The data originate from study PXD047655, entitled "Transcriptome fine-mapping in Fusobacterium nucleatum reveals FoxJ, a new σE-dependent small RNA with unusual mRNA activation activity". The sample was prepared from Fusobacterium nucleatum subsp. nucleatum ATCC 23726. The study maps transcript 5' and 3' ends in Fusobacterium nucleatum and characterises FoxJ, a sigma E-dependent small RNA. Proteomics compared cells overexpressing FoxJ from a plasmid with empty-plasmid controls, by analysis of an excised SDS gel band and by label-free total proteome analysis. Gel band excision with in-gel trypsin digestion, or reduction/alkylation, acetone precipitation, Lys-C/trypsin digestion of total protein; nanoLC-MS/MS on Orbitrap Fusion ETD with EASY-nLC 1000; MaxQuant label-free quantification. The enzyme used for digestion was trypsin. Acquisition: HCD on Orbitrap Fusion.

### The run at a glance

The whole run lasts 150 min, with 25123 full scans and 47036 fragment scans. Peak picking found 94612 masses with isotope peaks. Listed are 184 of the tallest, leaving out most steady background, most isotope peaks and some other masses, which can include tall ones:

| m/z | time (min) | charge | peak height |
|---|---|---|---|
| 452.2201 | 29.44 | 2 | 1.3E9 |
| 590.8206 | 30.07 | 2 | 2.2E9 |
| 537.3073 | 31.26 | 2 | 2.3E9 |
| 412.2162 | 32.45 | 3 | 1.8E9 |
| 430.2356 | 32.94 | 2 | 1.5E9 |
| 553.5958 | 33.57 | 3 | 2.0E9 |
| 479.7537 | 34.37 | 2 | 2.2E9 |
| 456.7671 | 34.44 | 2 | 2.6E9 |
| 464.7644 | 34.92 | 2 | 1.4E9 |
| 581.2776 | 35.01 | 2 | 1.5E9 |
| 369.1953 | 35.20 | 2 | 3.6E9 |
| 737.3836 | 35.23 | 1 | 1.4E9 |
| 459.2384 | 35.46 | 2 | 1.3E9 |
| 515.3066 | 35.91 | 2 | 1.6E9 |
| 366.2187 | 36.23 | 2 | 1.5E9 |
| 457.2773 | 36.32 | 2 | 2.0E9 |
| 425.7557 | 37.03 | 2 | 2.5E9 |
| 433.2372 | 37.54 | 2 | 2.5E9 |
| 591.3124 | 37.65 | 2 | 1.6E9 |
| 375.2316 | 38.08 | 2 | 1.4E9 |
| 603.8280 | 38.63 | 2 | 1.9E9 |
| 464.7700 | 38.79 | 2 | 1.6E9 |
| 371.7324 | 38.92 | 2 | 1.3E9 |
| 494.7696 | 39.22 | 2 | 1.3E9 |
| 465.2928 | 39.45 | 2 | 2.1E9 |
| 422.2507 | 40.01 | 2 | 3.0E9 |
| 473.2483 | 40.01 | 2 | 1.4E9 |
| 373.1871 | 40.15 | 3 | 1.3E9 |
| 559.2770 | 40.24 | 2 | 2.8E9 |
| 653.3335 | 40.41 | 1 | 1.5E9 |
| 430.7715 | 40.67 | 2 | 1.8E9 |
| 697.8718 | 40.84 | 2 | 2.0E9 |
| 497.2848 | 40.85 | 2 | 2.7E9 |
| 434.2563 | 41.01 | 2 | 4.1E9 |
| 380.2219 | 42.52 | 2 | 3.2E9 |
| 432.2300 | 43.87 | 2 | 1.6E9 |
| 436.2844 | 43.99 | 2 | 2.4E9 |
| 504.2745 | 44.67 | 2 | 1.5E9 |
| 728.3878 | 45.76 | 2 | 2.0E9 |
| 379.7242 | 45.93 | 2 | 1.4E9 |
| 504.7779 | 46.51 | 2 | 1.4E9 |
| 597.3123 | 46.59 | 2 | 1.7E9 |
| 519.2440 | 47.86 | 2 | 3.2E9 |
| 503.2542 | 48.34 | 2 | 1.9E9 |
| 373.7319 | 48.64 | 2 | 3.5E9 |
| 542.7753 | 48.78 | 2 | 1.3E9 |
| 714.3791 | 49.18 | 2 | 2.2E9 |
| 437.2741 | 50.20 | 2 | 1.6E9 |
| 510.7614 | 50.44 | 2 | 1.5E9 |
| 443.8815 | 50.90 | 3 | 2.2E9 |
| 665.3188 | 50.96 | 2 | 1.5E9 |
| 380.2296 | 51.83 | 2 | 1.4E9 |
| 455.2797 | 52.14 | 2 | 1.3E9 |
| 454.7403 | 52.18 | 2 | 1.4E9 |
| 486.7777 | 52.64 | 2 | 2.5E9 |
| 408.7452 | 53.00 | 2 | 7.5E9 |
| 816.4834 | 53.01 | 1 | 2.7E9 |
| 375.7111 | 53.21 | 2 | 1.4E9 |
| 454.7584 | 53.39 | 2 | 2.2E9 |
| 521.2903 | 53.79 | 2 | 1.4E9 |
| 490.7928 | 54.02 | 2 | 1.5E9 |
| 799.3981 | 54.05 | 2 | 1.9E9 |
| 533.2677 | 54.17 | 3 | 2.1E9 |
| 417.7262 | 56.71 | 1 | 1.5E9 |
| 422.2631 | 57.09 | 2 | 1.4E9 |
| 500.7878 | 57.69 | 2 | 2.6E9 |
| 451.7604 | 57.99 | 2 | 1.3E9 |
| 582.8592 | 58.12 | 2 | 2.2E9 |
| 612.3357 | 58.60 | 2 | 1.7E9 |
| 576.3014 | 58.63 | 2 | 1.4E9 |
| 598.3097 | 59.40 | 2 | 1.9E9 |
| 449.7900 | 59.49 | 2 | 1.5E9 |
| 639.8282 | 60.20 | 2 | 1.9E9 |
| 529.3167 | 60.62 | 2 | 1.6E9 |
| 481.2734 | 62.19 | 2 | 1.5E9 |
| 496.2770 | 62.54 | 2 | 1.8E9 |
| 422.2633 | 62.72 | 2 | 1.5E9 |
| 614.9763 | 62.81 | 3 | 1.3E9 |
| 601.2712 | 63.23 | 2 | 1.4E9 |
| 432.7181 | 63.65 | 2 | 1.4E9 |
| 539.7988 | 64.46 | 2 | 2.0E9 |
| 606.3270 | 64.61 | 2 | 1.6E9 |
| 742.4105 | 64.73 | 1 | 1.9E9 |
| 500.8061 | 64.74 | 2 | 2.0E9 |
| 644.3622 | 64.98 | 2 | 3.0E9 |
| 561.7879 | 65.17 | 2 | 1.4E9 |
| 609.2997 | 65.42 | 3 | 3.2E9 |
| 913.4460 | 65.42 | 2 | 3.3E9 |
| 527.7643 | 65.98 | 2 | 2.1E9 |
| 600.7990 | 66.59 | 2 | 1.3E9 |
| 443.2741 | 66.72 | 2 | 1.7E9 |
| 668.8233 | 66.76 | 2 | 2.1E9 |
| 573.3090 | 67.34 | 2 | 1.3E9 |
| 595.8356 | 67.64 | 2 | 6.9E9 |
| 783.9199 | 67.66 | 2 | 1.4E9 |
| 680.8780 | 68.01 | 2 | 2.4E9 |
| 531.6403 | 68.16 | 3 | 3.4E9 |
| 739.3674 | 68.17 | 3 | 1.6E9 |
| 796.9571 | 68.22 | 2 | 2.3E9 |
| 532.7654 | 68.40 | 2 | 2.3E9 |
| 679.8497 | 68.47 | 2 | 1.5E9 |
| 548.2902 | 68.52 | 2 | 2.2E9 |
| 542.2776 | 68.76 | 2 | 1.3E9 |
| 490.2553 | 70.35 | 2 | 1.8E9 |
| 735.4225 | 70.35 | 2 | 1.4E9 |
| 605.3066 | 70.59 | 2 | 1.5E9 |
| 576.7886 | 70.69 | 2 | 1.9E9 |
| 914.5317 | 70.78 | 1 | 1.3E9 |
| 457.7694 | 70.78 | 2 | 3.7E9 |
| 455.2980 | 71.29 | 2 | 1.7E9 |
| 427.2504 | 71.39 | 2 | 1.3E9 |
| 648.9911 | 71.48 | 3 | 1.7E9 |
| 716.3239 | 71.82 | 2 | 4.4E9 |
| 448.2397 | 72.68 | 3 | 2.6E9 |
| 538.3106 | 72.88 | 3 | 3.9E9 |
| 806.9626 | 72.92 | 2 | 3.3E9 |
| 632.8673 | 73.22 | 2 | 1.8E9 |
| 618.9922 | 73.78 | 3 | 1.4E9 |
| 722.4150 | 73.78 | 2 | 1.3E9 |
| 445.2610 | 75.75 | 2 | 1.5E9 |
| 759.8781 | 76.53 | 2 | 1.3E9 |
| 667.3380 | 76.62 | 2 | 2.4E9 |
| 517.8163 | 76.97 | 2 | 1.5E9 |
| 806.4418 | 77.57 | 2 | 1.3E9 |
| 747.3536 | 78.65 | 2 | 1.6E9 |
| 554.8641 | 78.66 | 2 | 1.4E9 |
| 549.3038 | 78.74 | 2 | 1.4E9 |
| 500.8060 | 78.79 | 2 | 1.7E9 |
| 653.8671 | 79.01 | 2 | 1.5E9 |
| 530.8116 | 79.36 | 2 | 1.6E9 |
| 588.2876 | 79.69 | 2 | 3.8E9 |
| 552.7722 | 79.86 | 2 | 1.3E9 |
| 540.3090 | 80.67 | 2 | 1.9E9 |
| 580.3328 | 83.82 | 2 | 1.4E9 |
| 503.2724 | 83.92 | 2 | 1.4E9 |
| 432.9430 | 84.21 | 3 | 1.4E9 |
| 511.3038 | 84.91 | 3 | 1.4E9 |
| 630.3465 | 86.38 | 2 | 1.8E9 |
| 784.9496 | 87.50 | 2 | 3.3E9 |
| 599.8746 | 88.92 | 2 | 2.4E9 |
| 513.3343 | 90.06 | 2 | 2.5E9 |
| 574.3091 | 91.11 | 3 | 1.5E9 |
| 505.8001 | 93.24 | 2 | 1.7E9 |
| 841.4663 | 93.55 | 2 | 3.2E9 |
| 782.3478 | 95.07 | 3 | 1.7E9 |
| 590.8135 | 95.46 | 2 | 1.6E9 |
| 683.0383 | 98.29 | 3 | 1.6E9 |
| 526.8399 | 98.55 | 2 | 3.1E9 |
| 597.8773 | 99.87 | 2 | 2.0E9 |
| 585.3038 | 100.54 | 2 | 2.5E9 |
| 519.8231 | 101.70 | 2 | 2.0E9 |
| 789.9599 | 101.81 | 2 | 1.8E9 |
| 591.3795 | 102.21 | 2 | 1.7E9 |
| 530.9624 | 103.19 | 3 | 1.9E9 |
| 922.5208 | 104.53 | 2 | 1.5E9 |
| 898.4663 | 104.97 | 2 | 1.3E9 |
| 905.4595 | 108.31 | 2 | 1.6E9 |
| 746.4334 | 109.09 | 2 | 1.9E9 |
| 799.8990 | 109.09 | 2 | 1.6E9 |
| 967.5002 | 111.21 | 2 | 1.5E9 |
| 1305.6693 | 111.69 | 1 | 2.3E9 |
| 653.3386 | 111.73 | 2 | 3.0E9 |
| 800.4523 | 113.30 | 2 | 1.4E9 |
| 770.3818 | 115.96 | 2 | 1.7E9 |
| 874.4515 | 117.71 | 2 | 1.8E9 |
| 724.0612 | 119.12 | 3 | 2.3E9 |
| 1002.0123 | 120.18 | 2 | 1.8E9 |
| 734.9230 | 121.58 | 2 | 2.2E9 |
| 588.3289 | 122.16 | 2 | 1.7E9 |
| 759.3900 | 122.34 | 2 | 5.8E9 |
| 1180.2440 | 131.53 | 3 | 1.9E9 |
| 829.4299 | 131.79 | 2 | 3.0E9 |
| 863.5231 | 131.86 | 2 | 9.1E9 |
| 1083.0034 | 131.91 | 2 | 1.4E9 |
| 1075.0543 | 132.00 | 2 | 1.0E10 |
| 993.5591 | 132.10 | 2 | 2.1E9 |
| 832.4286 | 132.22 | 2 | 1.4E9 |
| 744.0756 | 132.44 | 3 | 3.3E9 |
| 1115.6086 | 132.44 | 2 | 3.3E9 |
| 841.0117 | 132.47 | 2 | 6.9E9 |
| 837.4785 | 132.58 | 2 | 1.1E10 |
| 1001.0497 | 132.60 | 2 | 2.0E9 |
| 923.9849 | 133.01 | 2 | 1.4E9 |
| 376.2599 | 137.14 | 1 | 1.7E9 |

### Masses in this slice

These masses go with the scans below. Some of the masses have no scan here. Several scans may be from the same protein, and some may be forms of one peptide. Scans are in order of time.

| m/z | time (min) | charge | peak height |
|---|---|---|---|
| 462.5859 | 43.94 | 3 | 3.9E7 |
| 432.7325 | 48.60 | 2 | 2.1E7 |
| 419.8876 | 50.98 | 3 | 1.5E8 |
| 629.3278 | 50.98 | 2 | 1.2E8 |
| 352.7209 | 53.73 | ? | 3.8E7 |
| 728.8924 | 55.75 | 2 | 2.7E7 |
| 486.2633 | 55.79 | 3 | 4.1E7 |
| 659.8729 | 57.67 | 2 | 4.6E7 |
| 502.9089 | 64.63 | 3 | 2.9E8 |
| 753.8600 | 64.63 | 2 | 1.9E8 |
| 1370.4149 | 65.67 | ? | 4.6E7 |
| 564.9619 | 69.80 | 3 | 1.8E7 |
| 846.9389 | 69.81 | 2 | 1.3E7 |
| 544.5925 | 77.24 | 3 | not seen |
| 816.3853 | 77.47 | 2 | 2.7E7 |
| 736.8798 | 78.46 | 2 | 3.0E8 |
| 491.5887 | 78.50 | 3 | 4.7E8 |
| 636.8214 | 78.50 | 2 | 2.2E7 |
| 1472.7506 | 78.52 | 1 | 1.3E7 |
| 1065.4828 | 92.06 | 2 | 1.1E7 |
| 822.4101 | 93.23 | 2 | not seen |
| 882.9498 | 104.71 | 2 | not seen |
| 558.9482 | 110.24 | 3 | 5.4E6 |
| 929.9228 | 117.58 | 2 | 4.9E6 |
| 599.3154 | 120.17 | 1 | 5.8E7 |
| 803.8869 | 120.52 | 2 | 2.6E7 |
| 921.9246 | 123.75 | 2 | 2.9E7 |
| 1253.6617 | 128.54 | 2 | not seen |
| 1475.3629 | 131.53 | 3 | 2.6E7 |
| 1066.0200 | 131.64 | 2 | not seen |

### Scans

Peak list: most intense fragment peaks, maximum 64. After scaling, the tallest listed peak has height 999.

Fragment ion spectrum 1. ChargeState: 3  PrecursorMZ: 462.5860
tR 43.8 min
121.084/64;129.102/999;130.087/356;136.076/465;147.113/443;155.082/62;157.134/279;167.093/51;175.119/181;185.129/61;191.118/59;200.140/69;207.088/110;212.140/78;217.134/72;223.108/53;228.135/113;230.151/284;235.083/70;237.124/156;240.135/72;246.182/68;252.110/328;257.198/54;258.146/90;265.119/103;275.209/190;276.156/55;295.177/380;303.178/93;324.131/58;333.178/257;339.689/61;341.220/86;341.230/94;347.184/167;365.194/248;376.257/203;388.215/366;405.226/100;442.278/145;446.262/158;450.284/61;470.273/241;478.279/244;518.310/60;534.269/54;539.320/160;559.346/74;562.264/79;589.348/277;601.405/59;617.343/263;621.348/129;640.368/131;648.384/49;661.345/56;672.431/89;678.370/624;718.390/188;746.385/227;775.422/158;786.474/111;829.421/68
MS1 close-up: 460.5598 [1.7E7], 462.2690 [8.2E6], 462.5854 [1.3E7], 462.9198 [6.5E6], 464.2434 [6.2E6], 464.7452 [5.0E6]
Peptide: AIREFETYTKK (99%)
Protein: Glutaconyl-CoA decarboxylase subunit alpha (gcdA, D5RC23)
Interpreted peaks:
y1-H2O: 129.102
y1-NH3: 130.087
imm. Y: 136.076
y1: 147.113
a2: 157.134
b2: 185.129
y2-H2O: 257.198
y2: 275.209
b3: 341.230
y3: 376.257
a4: 442.278
b4: 470.273
y4: 539.320
internal REFE: 562.264
a5: 589.348
b5: 617.343
y5: 640.368
a6: 718.390
b6: 746.385
b7-H2O: 829.421
Probably mixed in: HNLLIGEK, charge 2, m/z 462.27; its peaks: b2 252.110, y2 276.156, y3 333.178, b3 365.194, y4 446.262, b4 478.279, y5 559.346, b6 648.384, y6 672.431, y7 786.474

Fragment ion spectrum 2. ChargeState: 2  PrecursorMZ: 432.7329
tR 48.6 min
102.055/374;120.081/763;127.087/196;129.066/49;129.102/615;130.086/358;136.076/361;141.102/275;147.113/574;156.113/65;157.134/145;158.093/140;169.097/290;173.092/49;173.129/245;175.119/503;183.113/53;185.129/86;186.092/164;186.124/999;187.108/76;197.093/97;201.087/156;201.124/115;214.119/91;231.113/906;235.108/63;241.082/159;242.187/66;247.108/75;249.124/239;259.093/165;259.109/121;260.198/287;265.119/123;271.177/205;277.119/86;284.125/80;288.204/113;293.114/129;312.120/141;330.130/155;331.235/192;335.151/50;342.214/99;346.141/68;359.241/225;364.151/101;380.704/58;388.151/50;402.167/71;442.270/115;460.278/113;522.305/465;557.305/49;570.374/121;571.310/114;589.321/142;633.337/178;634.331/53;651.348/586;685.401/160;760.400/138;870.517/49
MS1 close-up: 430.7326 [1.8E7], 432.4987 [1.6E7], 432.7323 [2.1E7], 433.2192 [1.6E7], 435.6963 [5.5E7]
Peptide: NVEYALR (99%)
Protein: Peptidase M16 inactive domain protein (HMPREF0397_0164, D5RAC9)
Interpreted peaks:
imm. E: 102.055
imm. Y: 136.076
y1-NH3: 158.093
y1: 175.119
a2: 186.124
b2-NH3: 197.093
b2: 214.119
y2-NH3: 271.177
y2: 288.204
y3-NH3: 342.214
internal EYA-H2O: 346.141
y3: 359.241
internal EYA: 364.151
y4: 522.305
y5-H2O: 633.337
y5: 651.348

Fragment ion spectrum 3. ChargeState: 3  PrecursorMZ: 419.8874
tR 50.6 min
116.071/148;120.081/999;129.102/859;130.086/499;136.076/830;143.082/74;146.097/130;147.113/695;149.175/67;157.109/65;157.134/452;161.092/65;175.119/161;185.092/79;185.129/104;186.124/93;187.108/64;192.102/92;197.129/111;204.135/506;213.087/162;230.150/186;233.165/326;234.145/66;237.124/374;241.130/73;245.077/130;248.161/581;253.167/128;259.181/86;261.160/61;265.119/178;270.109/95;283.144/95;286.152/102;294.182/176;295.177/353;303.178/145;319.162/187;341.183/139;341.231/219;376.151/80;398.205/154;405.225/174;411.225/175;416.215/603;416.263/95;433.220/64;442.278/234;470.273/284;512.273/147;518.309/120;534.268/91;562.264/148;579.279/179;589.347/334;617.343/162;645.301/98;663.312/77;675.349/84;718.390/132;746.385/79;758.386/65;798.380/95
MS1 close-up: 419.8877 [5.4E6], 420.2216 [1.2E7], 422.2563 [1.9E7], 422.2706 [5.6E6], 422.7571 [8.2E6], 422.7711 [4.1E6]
Against scan 1, this peptide measures about 128.10 Da lighter. Shared peaks include scan 1's b2, b3, b4, b5, b6 and y1. Moved by the same mass: scan 1's y3 to 248.161 (y2 here), y4 to 411.225 (y3 here), y5 to 512.273 (y4 here).
Peptide: AIREFETYTK (99%)
Protein: Glutaconyl-CoA decarboxylase subunit alpha (gcdA, D5RC23)
Interpreted peaks:
y2-NH3++: 116.071
imm. F: 120.081
y1-H2O: 129.102
y1-NH3: 130.086
imm. Y: 136.076
y1: 147.113
a2: 157.134
b2: 185.129
y2-H2O: 230.150
internal TY-CO: 237.124
y2: 248.161
internal TY: 265.119
internal RE: 286.152
b3: 341.231
y3: 411.225
internal REF: 433.220
a4: 442.278
b4: 470.273
y4: 512.273
internal REFE: 562.264
a5: 589.347
b5: 617.343
a6: 718.390
b6: 746.385

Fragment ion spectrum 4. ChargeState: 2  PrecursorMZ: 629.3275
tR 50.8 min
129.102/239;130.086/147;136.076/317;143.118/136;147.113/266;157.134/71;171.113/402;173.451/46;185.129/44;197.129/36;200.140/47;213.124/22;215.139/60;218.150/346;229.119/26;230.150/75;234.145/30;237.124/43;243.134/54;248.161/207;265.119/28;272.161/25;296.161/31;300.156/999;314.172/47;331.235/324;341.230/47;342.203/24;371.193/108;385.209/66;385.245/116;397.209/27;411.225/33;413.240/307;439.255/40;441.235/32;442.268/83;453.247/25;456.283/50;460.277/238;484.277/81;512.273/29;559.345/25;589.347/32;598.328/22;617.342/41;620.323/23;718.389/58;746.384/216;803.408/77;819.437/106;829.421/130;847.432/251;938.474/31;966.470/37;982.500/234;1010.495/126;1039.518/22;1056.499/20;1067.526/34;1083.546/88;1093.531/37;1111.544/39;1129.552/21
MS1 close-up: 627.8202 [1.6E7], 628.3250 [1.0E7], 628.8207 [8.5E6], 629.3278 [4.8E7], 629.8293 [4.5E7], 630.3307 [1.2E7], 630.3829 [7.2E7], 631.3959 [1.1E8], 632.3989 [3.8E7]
Same neutral mass as scan 3, in a different charge state and at about the same time. Recurring here: that scan's b2, b3, b5, b6, y1, y2, y3 and y4.
Peptide: AIREFETYTK (99%)
Protein: Glutaconyl-CoA decarboxylase subunit alpha (gcdA, D5RC23)
Interpreted peaks:
y1-H2O: 129.102
y1-NH3: 130.086
imm. Y: 136.076
y1: 147.113
a2: 157.134
b2: 185.129
y2-H2O: 230.150
y2: 248.161
b3: 341.230
y3: 411.225
b4-NH3: 453.247
y4: 512.273
a5: 589.347
b5: 617.342
precursor-H2O++: 620.323
a6: 718.389
b6: 746.384
a7: 819.437
b7-H2O: 829.421
b7: 847.432
a8: 982.500
b8: 1010.495
y8-NH3: 1056.499
a9: 1083.546
b9-H2O: 1093.531
b9: 1111.544

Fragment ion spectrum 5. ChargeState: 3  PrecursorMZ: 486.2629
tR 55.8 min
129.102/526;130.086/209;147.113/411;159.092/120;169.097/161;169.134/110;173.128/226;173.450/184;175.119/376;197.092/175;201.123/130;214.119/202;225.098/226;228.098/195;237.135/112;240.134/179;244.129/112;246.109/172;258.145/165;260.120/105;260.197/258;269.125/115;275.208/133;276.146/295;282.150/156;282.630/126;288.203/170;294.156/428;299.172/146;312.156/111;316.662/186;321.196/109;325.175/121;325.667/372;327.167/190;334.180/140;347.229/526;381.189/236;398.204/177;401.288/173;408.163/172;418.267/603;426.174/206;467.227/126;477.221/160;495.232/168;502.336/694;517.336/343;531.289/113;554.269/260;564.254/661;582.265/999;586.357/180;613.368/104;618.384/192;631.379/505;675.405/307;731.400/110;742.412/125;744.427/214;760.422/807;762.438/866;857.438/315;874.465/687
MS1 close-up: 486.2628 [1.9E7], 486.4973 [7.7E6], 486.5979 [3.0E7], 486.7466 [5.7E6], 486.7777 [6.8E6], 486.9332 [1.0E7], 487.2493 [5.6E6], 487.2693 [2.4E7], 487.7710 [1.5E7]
Peptide: GVHSNSISGTVASLK (99%)
Protein: Peptidase M16 inactive domain protein (HMPREF0397_0164, D5RAC9)
Interpreted peaks:
a2: 129.102
y1-NH3: 130.086
y1: 147.113
y4-NH3++: 201.123
internal HS: 225.098
internal SGT-H2O: 228.098
internal VH: 237.135
internal ISG-H2O: 240.134
internal SGT: 246.109
internal ISG: 258.145
y2: 260.197
b3-H2O: 276.146
b6-H2O++: 282.630
b3: 294.156
y3: 347.229
b4: 381.189
y4: 418.267
internal HSNS: 426.174
b5-H2O: 477.221
b5: 495.232
y5: 517.336
a6: 554.269
b6-H2O: 564.254
b6: 582.265
y6: 618.384
y7: 675.405
y8-H2O: 744.427
y8: 762.438

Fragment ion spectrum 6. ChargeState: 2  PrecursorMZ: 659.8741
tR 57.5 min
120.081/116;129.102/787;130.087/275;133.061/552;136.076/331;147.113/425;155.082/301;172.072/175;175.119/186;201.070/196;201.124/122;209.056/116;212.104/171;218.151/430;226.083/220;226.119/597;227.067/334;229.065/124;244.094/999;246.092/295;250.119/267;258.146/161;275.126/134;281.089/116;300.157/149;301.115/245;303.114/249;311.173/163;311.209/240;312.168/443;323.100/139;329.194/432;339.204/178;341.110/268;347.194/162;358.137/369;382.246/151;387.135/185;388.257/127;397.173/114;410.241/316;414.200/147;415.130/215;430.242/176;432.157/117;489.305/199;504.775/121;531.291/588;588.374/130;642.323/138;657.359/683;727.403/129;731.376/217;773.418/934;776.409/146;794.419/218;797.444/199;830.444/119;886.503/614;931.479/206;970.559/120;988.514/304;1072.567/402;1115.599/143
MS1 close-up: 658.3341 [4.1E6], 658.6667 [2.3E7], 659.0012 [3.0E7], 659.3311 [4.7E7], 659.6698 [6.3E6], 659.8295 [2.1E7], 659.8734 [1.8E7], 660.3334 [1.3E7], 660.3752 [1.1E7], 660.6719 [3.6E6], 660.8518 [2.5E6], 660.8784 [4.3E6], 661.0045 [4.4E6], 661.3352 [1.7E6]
Peptide: KGYGPEVVTGIAK (50%); KGYGPEVVTGLAK (50%)
Protein: Glutaconyl-CoA decarboxylase subunit alpha (gcdA, D5RC23)
Interpreted peaks (first sequence):
y1-H2O: 129.102
y1-NH3: 130.087
imm. Y: 136.076
y1: 147.113
y2-NH3: 201.124
y2: 218.151
y4: 388.257
y5: 489.305
y6: 588.374
b7: 731.376
b8: 830.444
y10: 970.559
b10: 988.514
Probably mixed in: MNGELIETTPGR, charge 2, m/z 659.33; its peaks: y1 175.119, b2 246.092, b3 303.114, y3 329.194, y4 430.242, b4 432.157, y5 531.291, y7 773.418, y8 886.503, y10 1072.567

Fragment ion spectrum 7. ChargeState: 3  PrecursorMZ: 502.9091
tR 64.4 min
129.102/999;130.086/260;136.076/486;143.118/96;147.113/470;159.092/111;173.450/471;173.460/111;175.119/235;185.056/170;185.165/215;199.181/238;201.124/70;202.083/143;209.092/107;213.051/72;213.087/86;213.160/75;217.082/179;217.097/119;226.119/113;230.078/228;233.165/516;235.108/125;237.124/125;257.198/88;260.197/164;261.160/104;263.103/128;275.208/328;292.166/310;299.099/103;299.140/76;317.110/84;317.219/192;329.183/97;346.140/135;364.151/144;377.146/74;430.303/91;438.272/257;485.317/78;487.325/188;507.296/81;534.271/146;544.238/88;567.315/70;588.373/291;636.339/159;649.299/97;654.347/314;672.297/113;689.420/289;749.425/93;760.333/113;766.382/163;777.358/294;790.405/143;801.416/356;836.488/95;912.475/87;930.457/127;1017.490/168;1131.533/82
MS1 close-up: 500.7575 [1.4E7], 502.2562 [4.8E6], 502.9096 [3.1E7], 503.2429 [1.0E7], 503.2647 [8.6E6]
Peptide: LFDNSEFSEYKK (99%)
Protein: Glutaconyl-CoA decarboxylase subunit alpha (gcdA, D5RC23)
Interpreted peaks:
y1-H2O: 129.102
y1-NH3: 130.086
imm. Y: 136.076
y1: 147.113
a2: 233.165
y2-H2O: 257.198
b2: 261.160
y2: 275.208
internal DNS-H2O: 299.099
internal DNS: 317.110
internal SEF-H2O: 346.140
internal SEF: 364.151
internal FDN: 377.146
y3: 438.272
y4: 567.315
y5-H2O: 636.339
y5: 654.347
b11-NH3++: 672.297
y6: 801.416
y7: 930.457
y8: 1017.490
y9: 1131.533

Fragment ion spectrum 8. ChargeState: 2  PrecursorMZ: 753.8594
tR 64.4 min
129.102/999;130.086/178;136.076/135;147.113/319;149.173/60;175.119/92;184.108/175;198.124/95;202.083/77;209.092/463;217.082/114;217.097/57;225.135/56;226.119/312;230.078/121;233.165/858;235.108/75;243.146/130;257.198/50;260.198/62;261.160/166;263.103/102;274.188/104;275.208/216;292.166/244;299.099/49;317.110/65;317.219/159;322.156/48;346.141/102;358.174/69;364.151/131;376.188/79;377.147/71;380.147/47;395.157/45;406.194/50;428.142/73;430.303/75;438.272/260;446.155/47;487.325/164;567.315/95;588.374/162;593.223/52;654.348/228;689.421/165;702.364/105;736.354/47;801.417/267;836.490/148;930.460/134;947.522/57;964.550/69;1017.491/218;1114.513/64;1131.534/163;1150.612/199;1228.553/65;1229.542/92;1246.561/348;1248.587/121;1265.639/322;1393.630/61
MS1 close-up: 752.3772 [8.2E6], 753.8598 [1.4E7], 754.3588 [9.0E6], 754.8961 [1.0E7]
The same neutral mass as scan 7, in a different charge state and at about the same time. Recurring here: that scan's y2, y3, y4, y5, y6, y7, y8 and y9.
Peptide: LFDNSEFSEYKK (99%)
Protein: Glutaconyl-CoA decarboxylase subunit alpha (gcdA, D5RC23)
Interpreted peaks:
y1-H2O: 129.102
y1-NH3: 130.086
imm. Y: 136.076
y1: 147.113
internal NS: 202.083
internal SE: 217.082
internal FS-H2O: 217.097
internal DN: 230.078
a2: 233.165
internal FS: 235.108
y2-H2O: 257.198
b2: 261.160
internal FD: 263.103
y2: 275.208
internal YK: 292.166
internal DNS-H2O: 299.099
internal DNS: 317.110
internal SEF-H2O: 346.141
b3-H2O: 358.174
internal SEF: 364.151
b3: 376.188
internal FDN: 377.147
internal SEY: 380.147
y3: 438.272
internal DNSE: 446.155
y4: 567.315
y5: 654.348
y6: 801.417
y7: 930.460
y8: 1017.491
y9-NH3: 1114.513
y9: 1131.534
y10-H2O: 1228.553
y10-NH3: 1229.542
y10: 1246.561
y11: 1393.630

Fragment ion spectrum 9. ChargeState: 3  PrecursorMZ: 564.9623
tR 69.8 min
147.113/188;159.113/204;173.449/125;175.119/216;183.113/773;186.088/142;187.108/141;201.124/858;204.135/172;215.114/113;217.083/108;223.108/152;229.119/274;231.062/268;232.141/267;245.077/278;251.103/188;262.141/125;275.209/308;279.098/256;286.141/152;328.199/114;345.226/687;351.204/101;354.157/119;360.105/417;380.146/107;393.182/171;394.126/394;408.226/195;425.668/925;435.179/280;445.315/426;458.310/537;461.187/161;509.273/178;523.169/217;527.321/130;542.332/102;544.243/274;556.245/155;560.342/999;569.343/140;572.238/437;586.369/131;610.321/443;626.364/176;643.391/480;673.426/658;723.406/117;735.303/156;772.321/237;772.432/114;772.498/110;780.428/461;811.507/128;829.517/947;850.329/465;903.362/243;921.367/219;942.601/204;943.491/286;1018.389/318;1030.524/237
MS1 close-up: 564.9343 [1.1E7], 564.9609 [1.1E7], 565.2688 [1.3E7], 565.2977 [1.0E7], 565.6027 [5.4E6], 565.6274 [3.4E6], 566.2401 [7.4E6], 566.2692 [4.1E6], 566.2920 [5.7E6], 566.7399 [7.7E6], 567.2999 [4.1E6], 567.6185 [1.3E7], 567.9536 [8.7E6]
Peptide: EVYDDEIGVIDGIKK (99%)
Protein: Glutaconyl-CoA decarboxylase subunit alpha (gcdA, D5RC23)
Interpreted peaks:
y1: 147.113
a2: 201.124
b2: 229.119
y2: 275.209
internal IDG: 286.141
internal DDE: 360.105
internal YDD: 394.126
y4: 445.315
internal YDDE: 523.169
y10-H2O++: 527.321
y5-H2O: 542.332
y5: 560.342
y6: 673.426
y7: 772.498
y8-H2O: 811.507
y8: 829.517
y9: 942.601

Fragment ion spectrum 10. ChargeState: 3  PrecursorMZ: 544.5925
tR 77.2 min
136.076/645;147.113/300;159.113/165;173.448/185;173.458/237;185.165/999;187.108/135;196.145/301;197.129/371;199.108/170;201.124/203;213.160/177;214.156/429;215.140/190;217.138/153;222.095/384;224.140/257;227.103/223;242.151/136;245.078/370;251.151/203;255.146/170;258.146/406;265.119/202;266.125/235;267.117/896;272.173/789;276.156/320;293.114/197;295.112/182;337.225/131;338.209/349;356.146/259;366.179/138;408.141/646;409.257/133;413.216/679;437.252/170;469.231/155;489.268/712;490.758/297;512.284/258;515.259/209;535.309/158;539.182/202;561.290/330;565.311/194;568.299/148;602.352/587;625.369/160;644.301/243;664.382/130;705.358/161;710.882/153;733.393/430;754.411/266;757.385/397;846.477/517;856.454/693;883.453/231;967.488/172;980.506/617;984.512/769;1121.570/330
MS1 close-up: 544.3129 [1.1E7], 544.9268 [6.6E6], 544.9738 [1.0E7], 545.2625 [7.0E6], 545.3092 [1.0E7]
Peptide: MYEDIPEEIVHEK (99%)
Protein: Peptidase M16 inactive domain protein (HMPREF0397_0164, D5RAC9)
Interpreted peaks:
imm. Y: 136.076
y1: 147.113
y2-H2O: 258.146
a2: 267.117
y2: 276.156
b2: 295.112
internal PEE: 356.146
internal VHE: 366.179
internal YED: 408.141
y3: 413.216
internal IPEE: 469.231
y8++: 490.758
y4: 512.284
b4: 539.182
internal PEEIV: 568.299
y5: 625.369
internal PEEIVH: 705.358
y6: 754.411
y7: 883.453
y8: 980.506
Probably mixed in: VISVLHQVIENEPR, charge 3, m/z 544.97; its peaks: b2 213.160, y2 272.173, y4 515.259, y5 644.301, y6 757.385, y7 856.454, y8 984.512, y9 1121.570

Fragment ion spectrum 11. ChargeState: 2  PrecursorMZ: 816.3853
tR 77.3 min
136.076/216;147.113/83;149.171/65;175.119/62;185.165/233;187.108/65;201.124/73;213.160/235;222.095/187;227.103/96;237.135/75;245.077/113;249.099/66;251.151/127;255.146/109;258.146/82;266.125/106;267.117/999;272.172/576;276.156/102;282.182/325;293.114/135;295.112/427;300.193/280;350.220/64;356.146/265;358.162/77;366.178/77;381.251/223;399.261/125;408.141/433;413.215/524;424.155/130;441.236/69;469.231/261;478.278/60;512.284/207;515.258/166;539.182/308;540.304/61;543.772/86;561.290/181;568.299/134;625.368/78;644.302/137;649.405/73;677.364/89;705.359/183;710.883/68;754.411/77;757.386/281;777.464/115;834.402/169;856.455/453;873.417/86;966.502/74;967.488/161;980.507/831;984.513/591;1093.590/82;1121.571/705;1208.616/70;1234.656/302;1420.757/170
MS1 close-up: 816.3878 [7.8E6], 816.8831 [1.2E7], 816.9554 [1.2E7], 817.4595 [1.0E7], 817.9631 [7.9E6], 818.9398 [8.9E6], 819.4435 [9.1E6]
Same neutral mass as scan 10, at another charge and at about the same time. The peaks in common include that scan's b4, y1, y2, y3, y4, y5, y6 and y8.
Peptide: MYEDIPEEIVHEK (99%)
Protein: Peptidase M16 inactive domain protein (HMPREF0397_0164, D5RAC9)
Interpreted peaks:
imm. Y: 136.076
y1: 147.113
y2-H2O: 258.146
a2: 267.117
y2: 276.156
b2: 295.112
internal IVH: 350.220
internal PEE: 356.146
internal EDI: 358.162
internal VHE: 366.178
internal YED: 408.141
y3: 413.215
b3: 424.155
internal IPEE: 469.231
y4: 512.284
b4: 539.182
internal PEEIV: 568.299
y5: 625.368
internal PEEIVH: 705.359
y6: 754.411
y8: 980.507
y9: 1093.590
y10: 1208.616
Probably mixed in: VISVLHQVIENEPR, charge 2, m/z 816.96; its peaks: y1 175.119, b2 213.160, y2 272.172, b3 300.193, b4 399.261, y4 515.258, y5 644.302, b6 649.405, y6 757.386, b7 777.464, y7 856.455, y8 984.513, y9 1121.571, y10 1234.656, y12 1420.757

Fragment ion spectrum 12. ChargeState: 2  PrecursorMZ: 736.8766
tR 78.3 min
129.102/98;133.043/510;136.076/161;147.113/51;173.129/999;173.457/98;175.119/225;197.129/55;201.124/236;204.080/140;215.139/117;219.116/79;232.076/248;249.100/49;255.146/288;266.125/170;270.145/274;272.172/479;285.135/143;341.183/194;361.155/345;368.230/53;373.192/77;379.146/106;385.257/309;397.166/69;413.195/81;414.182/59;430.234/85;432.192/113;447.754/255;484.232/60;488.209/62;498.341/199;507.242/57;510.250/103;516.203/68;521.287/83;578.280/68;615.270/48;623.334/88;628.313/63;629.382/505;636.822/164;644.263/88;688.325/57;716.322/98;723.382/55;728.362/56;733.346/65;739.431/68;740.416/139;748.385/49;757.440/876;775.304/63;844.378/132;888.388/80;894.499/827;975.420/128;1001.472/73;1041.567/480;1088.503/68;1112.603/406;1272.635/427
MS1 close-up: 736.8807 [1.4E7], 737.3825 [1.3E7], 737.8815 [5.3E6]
Peptide: SIC[Carbamidomethyl]AFHQMILPR (99%)
Protein: Glutaconyl-CoA decarboxylase subunit alpha (gcdA, D5RC23)
Interpreted peaks:
imm. C(cam): 133.043
a2: 173.129
y1: 175.119
b2: 201.124
internal C[Carbamidomethyl]A-CO: 204.080
internal C[Carbamidomethyl]A: 232.076
y2-NH3: 255.146
internal HQ: 266.125
y2: 272.172
internal FH: 285.135
b3: 361.155
y3-NH3: 368.230
internal QMI: 373.192
internal C[Carbamidomethyl]AF: 379.146
y3: 385.257
internal HQM: 397.166
internal FHQ: 413.195
b4-H2O: 414.182
b4: 432.192
y7++: 447.754
internal AFHQ: 484.232
b8++: 488.209
y4: 498.341
internal HQMI: 510.250
internal C[Carbamidomethyl]AFH: 516.203
y8++: 521.287
y10-NH3++: 628.313
y5: 629.382
y10++: 636.822
a6: 688.325
b6: 716.322
precursor-NH3++: 728.362
y6-NH3: 740.416
y6: 757.440
b7: 844.378
y7: 894.499
b8: 975.420
y8: 1041.567
b9: 1088.503
y9: 1112.603
y10: 1272.635

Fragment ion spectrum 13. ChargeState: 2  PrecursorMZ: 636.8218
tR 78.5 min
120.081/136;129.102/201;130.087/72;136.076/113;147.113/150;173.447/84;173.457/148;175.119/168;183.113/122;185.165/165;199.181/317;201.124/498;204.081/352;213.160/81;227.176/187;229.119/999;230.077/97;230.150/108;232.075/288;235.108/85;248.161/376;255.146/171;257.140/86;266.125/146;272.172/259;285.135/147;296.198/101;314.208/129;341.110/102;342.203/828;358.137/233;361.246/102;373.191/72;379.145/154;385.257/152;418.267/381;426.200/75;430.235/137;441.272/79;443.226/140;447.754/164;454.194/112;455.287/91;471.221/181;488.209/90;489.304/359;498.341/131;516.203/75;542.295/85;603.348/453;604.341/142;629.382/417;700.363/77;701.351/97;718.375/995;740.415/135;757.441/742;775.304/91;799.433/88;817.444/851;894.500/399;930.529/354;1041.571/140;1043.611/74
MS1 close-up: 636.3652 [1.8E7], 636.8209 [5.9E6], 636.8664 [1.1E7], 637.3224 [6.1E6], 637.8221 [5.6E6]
Compared with scan 12, the neutral mass is about 200.11 Da lighter. Recurring here: that scan's y2, y3, y4, y5, y6, y7, y7++ and y8. Shifted by that mass: that scan's b4 to 232.075 (b2 here), b6 to 516.203 (b4 here), b8 to 775.304 (b6 here).
Peptide: C[Carbamidomethyl]AFHQMILPR (99%)
Protein: Glutaconyl-CoA decarboxylase subunit alpha (gcdA, D5RC23)
Interpreted peaks:
imm. F: 120.081
y1: 175.119
a2: 204.081
b2: 232.075
y2-NH3: 255.146
y2: 272.172
internal QMI: 373.191
b3: 379.145
y3: 385.257
y7++: 447.754
a4: 488.209
y4: 498.341
b4: 516.203
y5: 629.382
y6-NH3: 740.415
y6: 757.441
b6: 775.304
y7: 894.500
y8: 1041.571

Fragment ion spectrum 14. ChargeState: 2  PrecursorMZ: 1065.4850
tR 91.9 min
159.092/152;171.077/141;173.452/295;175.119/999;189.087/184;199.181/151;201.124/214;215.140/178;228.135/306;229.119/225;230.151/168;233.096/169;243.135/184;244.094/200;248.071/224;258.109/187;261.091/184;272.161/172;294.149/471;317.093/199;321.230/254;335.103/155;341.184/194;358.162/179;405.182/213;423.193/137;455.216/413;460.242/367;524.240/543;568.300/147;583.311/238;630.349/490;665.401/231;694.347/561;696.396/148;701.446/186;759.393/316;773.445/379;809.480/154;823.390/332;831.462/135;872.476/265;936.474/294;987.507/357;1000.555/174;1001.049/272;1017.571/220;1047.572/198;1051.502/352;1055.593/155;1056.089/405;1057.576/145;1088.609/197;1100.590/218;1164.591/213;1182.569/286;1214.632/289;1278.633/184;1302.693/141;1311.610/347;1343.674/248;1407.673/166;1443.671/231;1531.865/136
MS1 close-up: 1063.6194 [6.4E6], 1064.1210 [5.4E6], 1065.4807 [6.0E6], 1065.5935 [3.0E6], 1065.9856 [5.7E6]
Peptide: TSSC[Carbamidomethyl]SSLENLDIEGLTEM[Oxidation]K (99%)
Protein: Uncharacterized protein (HMPREF0397_1125, D5RD40)
Interpreted peaks:
b2-H2O: 171.077
b2: 189.087
y2-CH4SO: 230.151
b3-H2O: 258.109
internal GLT: 272.161
y2: 294.149
internal SSC[Carbamidomethyl]-H2O: 317.093
internal SSC[Carbamidomethyl]: 335.103
internal DIE: 358.162
y3-H2O: 405.182
y3: 423.193
y4-CH4SO: 460.242
y4: 524.240
y6-CH4SO: 630.349
y6: 694.347
y7-CH4SO: 759.393
y7: 823.390
y8-CH4SO: 872.476
y8: 936.474
y9-CH4SO: 987.507
y9: 1051.502
y10-CH4SO: 1100.590
y10: 1164.591
y11-CH4SO: 1214.632
y11: 1278.633
y12-CH4SO: 1343.674
y12: 1407.673

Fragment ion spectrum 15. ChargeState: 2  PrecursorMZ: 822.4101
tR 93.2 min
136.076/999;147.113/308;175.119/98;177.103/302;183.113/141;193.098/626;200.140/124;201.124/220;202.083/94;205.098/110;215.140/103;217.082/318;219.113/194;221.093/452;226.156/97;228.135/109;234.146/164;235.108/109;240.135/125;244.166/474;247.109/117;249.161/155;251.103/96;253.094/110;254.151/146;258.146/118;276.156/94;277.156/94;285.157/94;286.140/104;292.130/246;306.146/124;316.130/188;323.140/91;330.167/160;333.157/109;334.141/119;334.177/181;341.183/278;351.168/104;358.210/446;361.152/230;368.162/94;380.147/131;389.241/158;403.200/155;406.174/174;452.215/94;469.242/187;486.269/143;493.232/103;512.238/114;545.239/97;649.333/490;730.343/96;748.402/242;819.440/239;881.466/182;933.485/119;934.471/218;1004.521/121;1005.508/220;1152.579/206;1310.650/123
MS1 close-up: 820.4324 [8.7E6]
Peptide: GYISAFAN[Deamidated]AVYQNPK (95%)
Protein: Glutaconyl-CoA decarboxylase subunit alpha (gcdA, D5RC23)
Interpreted peaks:
imm. Y: 136.076
y1: 147.113
internal IS-H2O: 183.113
a2: 193.098
internal IS: 201.124
internal AF: 219.113
b2: 221.093
y2-H2O: 226.156
y2: 244.166
internal YI-CO: 249.161
internal YI: 277.156
internal N[Deamidated]AV: 286.140
internal YQ: 292.130
internal SAF: 306.146
internal FAN[Deamidated]: 334.141
b3: 334.177
y3-NH3: 341.183
y3: 358.210
b4-H2O: 403.200
internal YQN: 406.174
y4-NH3: 469.242
y4: 486.269
y5: 649.333
y6: 748.402
y7: 819.440
y8: 934.471
y9: 1005.508
y10: 1152.579
y12: 1310.650

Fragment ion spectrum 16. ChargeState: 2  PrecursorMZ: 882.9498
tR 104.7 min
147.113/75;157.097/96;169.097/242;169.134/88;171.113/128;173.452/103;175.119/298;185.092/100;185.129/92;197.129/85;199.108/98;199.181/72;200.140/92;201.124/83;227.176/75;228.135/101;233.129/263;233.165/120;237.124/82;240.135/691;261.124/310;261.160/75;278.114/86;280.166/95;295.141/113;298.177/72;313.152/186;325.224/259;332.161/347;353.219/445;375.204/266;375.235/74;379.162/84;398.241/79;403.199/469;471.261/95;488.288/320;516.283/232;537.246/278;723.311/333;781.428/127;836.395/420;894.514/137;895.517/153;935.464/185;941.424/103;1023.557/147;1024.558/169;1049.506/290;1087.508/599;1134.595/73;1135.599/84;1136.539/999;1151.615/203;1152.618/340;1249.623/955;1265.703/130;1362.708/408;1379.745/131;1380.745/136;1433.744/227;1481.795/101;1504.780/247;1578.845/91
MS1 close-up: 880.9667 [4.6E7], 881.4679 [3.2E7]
Peptide: YPAAIISNVLGEGMSSR (99%)
Protein: Peptidase M16 inactive domain protein (HMPREF0397_0164, D5RAC9)
Interpreted peaks:
internal PA: 169.097
internal LG: 171.113
y1: 175.119
internal AI: 185.129
internal II-CO: 199.181
internal IS: 201.124
internal II: 227.176
a2: 233.129
internal PAA: 240.135
b2: 261.124
b3: 332.161
internal PAAI: 353.219
a4: 375.204
b4: 403.199
a5: 488.288
b5: 516.283
y5: 537.246
y7: 723.311
y8: 836.395
y9: 935.464
y10: 1049.506
y11: 1136.539
y12: 1249.623
y13: 1362.708
y14: 1433.744
y15: 1504.780

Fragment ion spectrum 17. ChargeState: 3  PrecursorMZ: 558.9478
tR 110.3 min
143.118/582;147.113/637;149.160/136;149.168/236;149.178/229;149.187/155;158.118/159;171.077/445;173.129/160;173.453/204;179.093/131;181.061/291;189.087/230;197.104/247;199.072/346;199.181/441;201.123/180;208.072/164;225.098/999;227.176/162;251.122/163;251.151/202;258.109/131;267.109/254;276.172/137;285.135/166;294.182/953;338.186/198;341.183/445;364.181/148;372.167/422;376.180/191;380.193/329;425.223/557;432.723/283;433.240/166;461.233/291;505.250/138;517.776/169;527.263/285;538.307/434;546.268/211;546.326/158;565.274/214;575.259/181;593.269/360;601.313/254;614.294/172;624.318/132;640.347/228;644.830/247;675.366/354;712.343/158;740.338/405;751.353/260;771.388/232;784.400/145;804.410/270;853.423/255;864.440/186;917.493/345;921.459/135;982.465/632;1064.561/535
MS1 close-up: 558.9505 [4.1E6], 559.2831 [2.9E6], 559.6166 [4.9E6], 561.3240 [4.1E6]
Peptide: ESGISHFIEHLMFK (99%)
Protein: Peptidase M16 inactive domain protein (HMPREF0397_0164, D5RAC9)
Interpreted peaks:
y1: 147.113
a2: 189.087
b2-H2O: 199.072
y2-H2O: 276.172
y2: 294.182
y5++: 338.186
internal SHF: 372.167
internal IEH: 380.193
y3: 425.223
internal HFIE: 527.263
y4: 538.307
b6-H2O: 593.269
y9++: 601.313
y10++: 644.830
y5: 675.366
b7-H2O: 740.338
y6: 804.410
b8-H2O: 853.423
y7: 917.493
b9-H2O: 982.465
y8: 1064.561

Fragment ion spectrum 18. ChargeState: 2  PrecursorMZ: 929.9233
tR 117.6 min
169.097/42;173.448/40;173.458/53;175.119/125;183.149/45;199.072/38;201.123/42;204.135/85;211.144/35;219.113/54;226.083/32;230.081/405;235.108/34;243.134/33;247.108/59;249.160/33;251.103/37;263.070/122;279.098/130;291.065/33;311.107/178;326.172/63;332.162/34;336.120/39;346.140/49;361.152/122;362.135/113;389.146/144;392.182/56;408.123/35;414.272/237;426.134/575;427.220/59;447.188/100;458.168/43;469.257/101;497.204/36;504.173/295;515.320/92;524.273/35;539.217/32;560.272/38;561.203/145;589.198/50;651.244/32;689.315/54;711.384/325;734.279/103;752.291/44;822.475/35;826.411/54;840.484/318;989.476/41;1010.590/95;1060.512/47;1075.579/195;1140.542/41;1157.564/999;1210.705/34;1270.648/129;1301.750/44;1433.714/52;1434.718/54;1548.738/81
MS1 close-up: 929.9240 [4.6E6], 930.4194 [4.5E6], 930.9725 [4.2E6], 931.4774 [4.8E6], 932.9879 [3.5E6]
Peptide: YM[Oxidation]DYLPAYDLEFFR (99%)
Protein: Glutaconyl-CoA decarboxylase subunit alpha (gcdA, D5RC23)
Interpreted peaks:
internal PA: 169.097
y1: 175.119
internal LP-CO: 183.149
internal LP: 211.144
internal AY: 235.108
internal LE: 243.134
b2-CH4SO: 247.108
internal DY-CO: 251.103
internal M[Oxidation]D: 263.070
internal DY: 279.098
b2: 311.107
internal PAY: 332.162
b3-CH4SO: 362.135
internal DYL: 392.182
b3-H2O: 408.123
b3: 426.134
internal PAYD: 447.188
y3: 469.257
internal M[Oxidation]DYL: 539.217
internal PAYDL: 560.272
a4: 561.203
b4: 589.198
internal PAYDLE: 689.315
y5: 711.384
y6: 826.411
y7: 989.476
y8: 1060.512
y9-NH3: 1140.542
y9: 1157.564
y10: 1270.648
y11: 1433.714
y11 M+1: 1434.718
y12: 1548.738

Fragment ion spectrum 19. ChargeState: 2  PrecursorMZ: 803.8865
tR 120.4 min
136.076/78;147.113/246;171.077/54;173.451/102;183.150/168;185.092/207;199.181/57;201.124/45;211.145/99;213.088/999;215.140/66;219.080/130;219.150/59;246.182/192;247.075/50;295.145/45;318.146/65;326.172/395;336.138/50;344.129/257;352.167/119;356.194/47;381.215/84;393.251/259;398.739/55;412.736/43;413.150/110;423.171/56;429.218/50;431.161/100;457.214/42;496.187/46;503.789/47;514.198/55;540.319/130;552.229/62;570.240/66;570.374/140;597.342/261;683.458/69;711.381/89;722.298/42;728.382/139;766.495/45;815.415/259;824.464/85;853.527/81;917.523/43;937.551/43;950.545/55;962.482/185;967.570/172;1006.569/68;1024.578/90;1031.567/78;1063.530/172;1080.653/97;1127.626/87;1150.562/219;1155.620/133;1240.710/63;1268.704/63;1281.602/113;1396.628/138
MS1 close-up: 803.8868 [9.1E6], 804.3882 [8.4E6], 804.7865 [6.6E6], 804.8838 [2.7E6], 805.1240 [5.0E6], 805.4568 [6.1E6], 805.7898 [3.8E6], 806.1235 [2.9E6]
Peptide: LPDMSTFSMGFFVK (99%)
Protein: Peptidase M16 inactive domain protein (HMPREF0397_0164, D5RAC9)
Interpreted peaks:
y1: 147.113
a2: 183.150
b2: 211.145
y2: 246.182
b3: 326.172
internal MGF: 336.138
internal PDM: 344.129
internal GFF: 352.167
y3: 393.251
internal FSMG: 423.171
a4: 429.218
internal PDMS: 431.161
b4: 457.214
y4: 540.319
y5: 597.342
y6: 728.382
y7: 815.415
y8: 962.482
y9: 1063.530
y10: 1150.562
y11: 1281.602
y12: 1396.628
Probably mixed in: LPSREQLLSMLLNSM[Oxidation]LGPIRK, charge 3, m/z 804.79; its peaks: y5 570.374, y6 683.458, b6 711.381, b7 824.464, y8 917.523, b8 937.551, b9 1024.578, y9 1031.567, b10 1155.620, b11 1268.704

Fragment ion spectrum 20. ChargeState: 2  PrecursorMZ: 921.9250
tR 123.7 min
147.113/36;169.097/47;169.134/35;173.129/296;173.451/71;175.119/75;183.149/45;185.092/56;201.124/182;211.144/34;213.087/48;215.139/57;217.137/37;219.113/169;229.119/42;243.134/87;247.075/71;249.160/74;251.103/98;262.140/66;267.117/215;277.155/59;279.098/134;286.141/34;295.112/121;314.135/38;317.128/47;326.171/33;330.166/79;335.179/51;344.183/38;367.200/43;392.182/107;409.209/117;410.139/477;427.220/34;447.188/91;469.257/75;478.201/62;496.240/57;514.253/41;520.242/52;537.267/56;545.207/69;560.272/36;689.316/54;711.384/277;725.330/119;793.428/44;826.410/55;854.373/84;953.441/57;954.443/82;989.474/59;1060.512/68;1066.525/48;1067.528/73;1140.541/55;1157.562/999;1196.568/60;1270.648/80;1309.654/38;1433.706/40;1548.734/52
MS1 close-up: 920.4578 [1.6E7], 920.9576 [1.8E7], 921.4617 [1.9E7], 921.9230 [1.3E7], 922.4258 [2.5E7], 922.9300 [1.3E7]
Compared with scan 18, the neutral mass is about 16.00 Da lighter. Recurring here: scan 18's y5, y6, y7, y8, y9, y10, y11 and y12. Shifted by that mass: scan 18's b2 to 295.112, b3 to 410.139.
Peptide: YMDYLPAYDLEFFR (99%)
Protein: Glutaconyl-CoA decarboxylase subunit alpha (gcdA, D5RC23)
Interpreted peaks:
internal PA: 169.097
y1: 175.119
internal LP-CO: 183.149
internal DL-CO: 201.124
internal LP: 211.144
internal LE-CO: 215.139
internal DL: 229.119
internal LE: 243.134
internal MD: 247.075
internal YL-CO: 249.160
internal DY-CO: 251.103
a2: 267.117
internal YL: 277.155
internal DY: 279.098
b2: 295.112
internal DYL: 392.182
b3: 410.139
internal PAYD: 447.188
y3: 469.257
internal LEFF: 537.267
internal PAYDL: 560.272
internal PAYDLE: 689.316
y5: 711.384
y6: 826.410
b7: 854.373
y7: 989.474
y8: 1060.512
y9-NH3: 1140.541
y9: 1157.562
y10: 1270.648
y11: 1433.706
y12: 1548.734

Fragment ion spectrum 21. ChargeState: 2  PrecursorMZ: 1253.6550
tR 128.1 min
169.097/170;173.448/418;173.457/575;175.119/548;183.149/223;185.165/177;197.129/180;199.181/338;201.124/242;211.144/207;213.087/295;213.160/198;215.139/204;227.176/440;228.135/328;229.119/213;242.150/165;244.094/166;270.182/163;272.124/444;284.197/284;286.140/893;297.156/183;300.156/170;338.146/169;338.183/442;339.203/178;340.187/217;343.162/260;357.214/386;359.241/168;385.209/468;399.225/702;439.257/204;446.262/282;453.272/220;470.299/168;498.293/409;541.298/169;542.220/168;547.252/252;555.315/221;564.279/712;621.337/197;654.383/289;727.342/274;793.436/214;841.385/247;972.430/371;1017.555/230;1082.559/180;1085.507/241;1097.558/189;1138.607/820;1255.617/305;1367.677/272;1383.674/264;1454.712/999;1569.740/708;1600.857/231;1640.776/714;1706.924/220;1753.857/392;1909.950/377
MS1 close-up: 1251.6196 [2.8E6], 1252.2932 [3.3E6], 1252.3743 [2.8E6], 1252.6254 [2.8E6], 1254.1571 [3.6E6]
Peptide: VDGLLVGVIAN[Deamidated]AQGLLMNYPEYR (99%)
Protein: Glutaconyl-CoA decarboxylase subunit alpha (gcdA, D5RC23)
Interpreted peaks:
y1: 175.119
internal LV-CO: 185.165
internal LL-CO: 199.181
internal LV: 213.160
internal LL: 227.176
internal LVG: 270.182
b3: 272.124
internal GLL: 284.197
internal DGL: 286.140
internal IAN[Deamidated]: 300.156
y2: 338.183
a4: 357.214
b4: 385.209
internal DGLL: 399.225
a5: 470.299
b5: 498.293
y4-NH3: 547.252
y4: 564.279
b7: 654.383
y5: 727.342
y6: 841.385
y7: 972.430
y8: 1085.507
y10: 1255.617
y11: 1383.674
y12: 1454.712
y13: 1569.740
y14: 1640.776
y15: 1753.857
y17: 1909.950

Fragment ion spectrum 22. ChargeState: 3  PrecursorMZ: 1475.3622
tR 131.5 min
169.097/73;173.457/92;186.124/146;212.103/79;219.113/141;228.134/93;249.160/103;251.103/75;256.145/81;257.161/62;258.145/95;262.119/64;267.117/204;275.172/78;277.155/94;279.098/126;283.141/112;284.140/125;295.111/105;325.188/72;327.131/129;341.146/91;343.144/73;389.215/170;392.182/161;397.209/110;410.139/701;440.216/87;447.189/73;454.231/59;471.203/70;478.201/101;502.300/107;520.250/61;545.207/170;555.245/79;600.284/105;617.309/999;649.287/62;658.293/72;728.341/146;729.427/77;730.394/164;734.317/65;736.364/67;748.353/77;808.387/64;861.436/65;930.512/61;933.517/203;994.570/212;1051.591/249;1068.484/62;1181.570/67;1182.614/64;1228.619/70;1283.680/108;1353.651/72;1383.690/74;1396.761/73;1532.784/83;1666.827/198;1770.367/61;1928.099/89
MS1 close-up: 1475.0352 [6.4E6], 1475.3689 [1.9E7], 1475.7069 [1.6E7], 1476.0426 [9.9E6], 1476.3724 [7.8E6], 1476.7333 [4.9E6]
Peptide: YMDYLPAYDLEFFRVDEPTEPALDPNDLYSIIPMNQK picked at isotope +1 (85%); none of these (15%)
Protein: Glutaconyl-CoA decarboxylase subunit alpha (gcdA, D5RC23)
Interpreted peaks:
y2-H2O: 257.161
y2-NH3: 258.145
a2: 267.117
y2: 275.172
b2: 295.111
internal DPN: 327.131
internal PMN: 343.144
y3: 389.215
internal DYL: 392.182
internal PALD: 397.209
b3: 410.139
internal LDPN: 440.216
internal PAYD: 447.189
internal PMNQ: 471.203
y4: 520.250
y5-NH3: 600.284
y5: 617.309
y6: 730.394
y8: 930.512
y13: 1532.784

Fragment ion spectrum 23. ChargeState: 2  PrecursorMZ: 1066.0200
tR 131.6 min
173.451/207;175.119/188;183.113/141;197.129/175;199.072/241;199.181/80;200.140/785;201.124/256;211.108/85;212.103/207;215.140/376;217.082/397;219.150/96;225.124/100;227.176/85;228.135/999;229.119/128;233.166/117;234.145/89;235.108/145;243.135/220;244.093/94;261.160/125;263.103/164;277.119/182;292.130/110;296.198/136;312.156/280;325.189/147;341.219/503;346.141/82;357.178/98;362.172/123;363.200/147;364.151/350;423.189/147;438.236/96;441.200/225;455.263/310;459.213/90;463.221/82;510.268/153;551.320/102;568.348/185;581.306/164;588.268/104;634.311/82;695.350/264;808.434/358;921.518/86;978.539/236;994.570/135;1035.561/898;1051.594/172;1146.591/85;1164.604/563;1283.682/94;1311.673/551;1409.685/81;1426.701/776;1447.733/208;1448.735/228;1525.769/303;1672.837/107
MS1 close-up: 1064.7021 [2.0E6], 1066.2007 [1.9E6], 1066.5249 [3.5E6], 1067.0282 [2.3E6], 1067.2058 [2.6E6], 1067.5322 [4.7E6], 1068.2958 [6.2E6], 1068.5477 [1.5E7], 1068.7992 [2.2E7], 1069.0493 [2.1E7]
Peptide: EISEFVDFEGGILNAFTSR (99%)
Protein: Peptidase M16 inactive domain protein (HMPREF0397_0164, D5RAC9)
Interpreted peaks:
y1: 175.119
internal IS-H2O: 183.113
internal SE-H2O: 199.072
internal IL-CO: 199.181
internal LN-CO: 200.140
internal IS: 201.124
a2: 215.140
internal SE: 217.082
b2-H2O: 225.124
internal IL: 227.176
internal LN: 228.135
internal DF-CO: 235.108
b2: 243.135
internal EGG: 244.093
internal DF: 263.103
internal EF: 277.119
b3-H2O: 312.156
internal ILN: 341.219
internal SEF-H2O: 346.141
internal EGGI: 357.178
internal FVD: 362.172
y3: 363.200
internal SEF: 364.151
b4-H2O: 441.200
b4: 459.213
internal SEFV: 463.221
y4: 510.268
y5: 581.306
b5-H2O: 588.268
y6: 695.350
y7: 808.434
y8: 921.518
y9: 978.539
y10: 1035.561
y11-H2O: 1146.591
y11: 1164.604
y12: 1311.673
y13-NH3: 1409.685
y13: 1426.701
y14: 1525.769
y15: 1672.837

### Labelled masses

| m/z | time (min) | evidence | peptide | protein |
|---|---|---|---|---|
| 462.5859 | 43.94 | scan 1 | AIREFETYTKK | gcdA |
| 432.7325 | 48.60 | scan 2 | NVEYALR | Peptidase M16 inactive domain protein (D5RAC9) |
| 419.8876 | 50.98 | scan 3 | AIREFETYTK | gcdA |
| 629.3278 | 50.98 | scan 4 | AIREFETYTK | gcdA |
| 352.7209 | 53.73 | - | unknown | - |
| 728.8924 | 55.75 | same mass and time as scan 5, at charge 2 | GVHSNSISGTVASLK | Peptidase M16 inactive domain protein (D5RAC9) |
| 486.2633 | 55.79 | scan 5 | GVHSNSISGTVASLK | Peptidase M16 inactive domain protein (D5RAC9) |
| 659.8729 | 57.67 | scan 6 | KGYGPEVVTGIAK (I or L uncertain) | gcdA |
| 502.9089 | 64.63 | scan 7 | LFDNSEFSEYKK | gcdA |
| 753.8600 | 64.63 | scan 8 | LFDNSEFSEYKK | gcdA |
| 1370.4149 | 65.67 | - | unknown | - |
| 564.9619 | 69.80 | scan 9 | EVYDDEIGVIDGIKK | gcdA |
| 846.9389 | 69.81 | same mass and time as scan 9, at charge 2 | EVYDDEIGVIDGIKK | gcdA |
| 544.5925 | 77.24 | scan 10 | MYEDIPEEIVHEK | Peptidase M16 inactive domain protein (D5RAC9) |
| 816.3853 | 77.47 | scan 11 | MYEDIPEEIVHEK | Peptidase M16 inactive domain protein (D5RAC9) |
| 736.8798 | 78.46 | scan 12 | SIC[Carbamidomethyl]AFHQMILPR | gcdA |
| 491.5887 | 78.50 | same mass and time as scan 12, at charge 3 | SIC[Carbamidomethyl]AFHQMILPR | gcdA |
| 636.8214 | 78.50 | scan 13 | C[Carbamidomethyl]AFHQMILPR | gcdA |
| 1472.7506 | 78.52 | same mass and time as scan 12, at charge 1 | SIC[Carbamidomethyl]AFHQMILPR | gcdA |
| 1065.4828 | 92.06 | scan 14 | TSSC[Carbamidomethyl]SSLENLDIEGLTEM[Oxidation]K | Uncharacterized protein (D5RD40) |
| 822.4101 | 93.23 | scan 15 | GYISAFAN[Deamidated]AVYQNPK | gcdA |
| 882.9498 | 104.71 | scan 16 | YPAAIISNVLGEGMSSR | Peptidase M16 inactive domain protein (D5RAC9) |
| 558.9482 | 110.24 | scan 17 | ESGISHFIEHLMFK | Peptidase M16 inactive domain protein (D5RAC9) |
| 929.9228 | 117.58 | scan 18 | YM[Oxidation]DYLPAYDLEFFR | gcdA |
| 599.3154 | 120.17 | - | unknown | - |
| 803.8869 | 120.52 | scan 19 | LPDMSTFSMGFFVK | Peptidase M16 inactive domain protein (D5RAC9) |
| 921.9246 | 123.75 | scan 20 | YMDYLPAYDLEFFR | gcdA |
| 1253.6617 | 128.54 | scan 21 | VDGLLVGVIAN[Deamidated]AQGLLMNYPEYR | gcdA |
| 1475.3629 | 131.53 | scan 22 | YMDYLPAYDLEFFRVDEPTEPALDPNDLYSIIPMNQK picked at isotope +1 | gcdA |
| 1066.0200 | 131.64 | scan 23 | EISEFVDFEGGILNAFTSR | Peptidase M16 inactive domain protein (D5RAC9) |

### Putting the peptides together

- Scans 1, 3, 4, 6, 7, 8, 9, 12, 13, 15, 18, 20, 21 and 22: 11 peptides of Glutaconyl-CoA decarboxylase subunit alpha (gcdA, D5RC23). These scans cover residues 265-316, 328-374 and 547-584 of its 584 residues.
- Scans 2, 5, 10, 11, 16, 17, 19 and 23: 7 peptides of Peptidase M16 inactive domain protein (HMPREF0397_0164, D5RAC9). These scans cover residues 20-33, 43-56, 65-83, 131-165 and 255-271 of its 408 residues.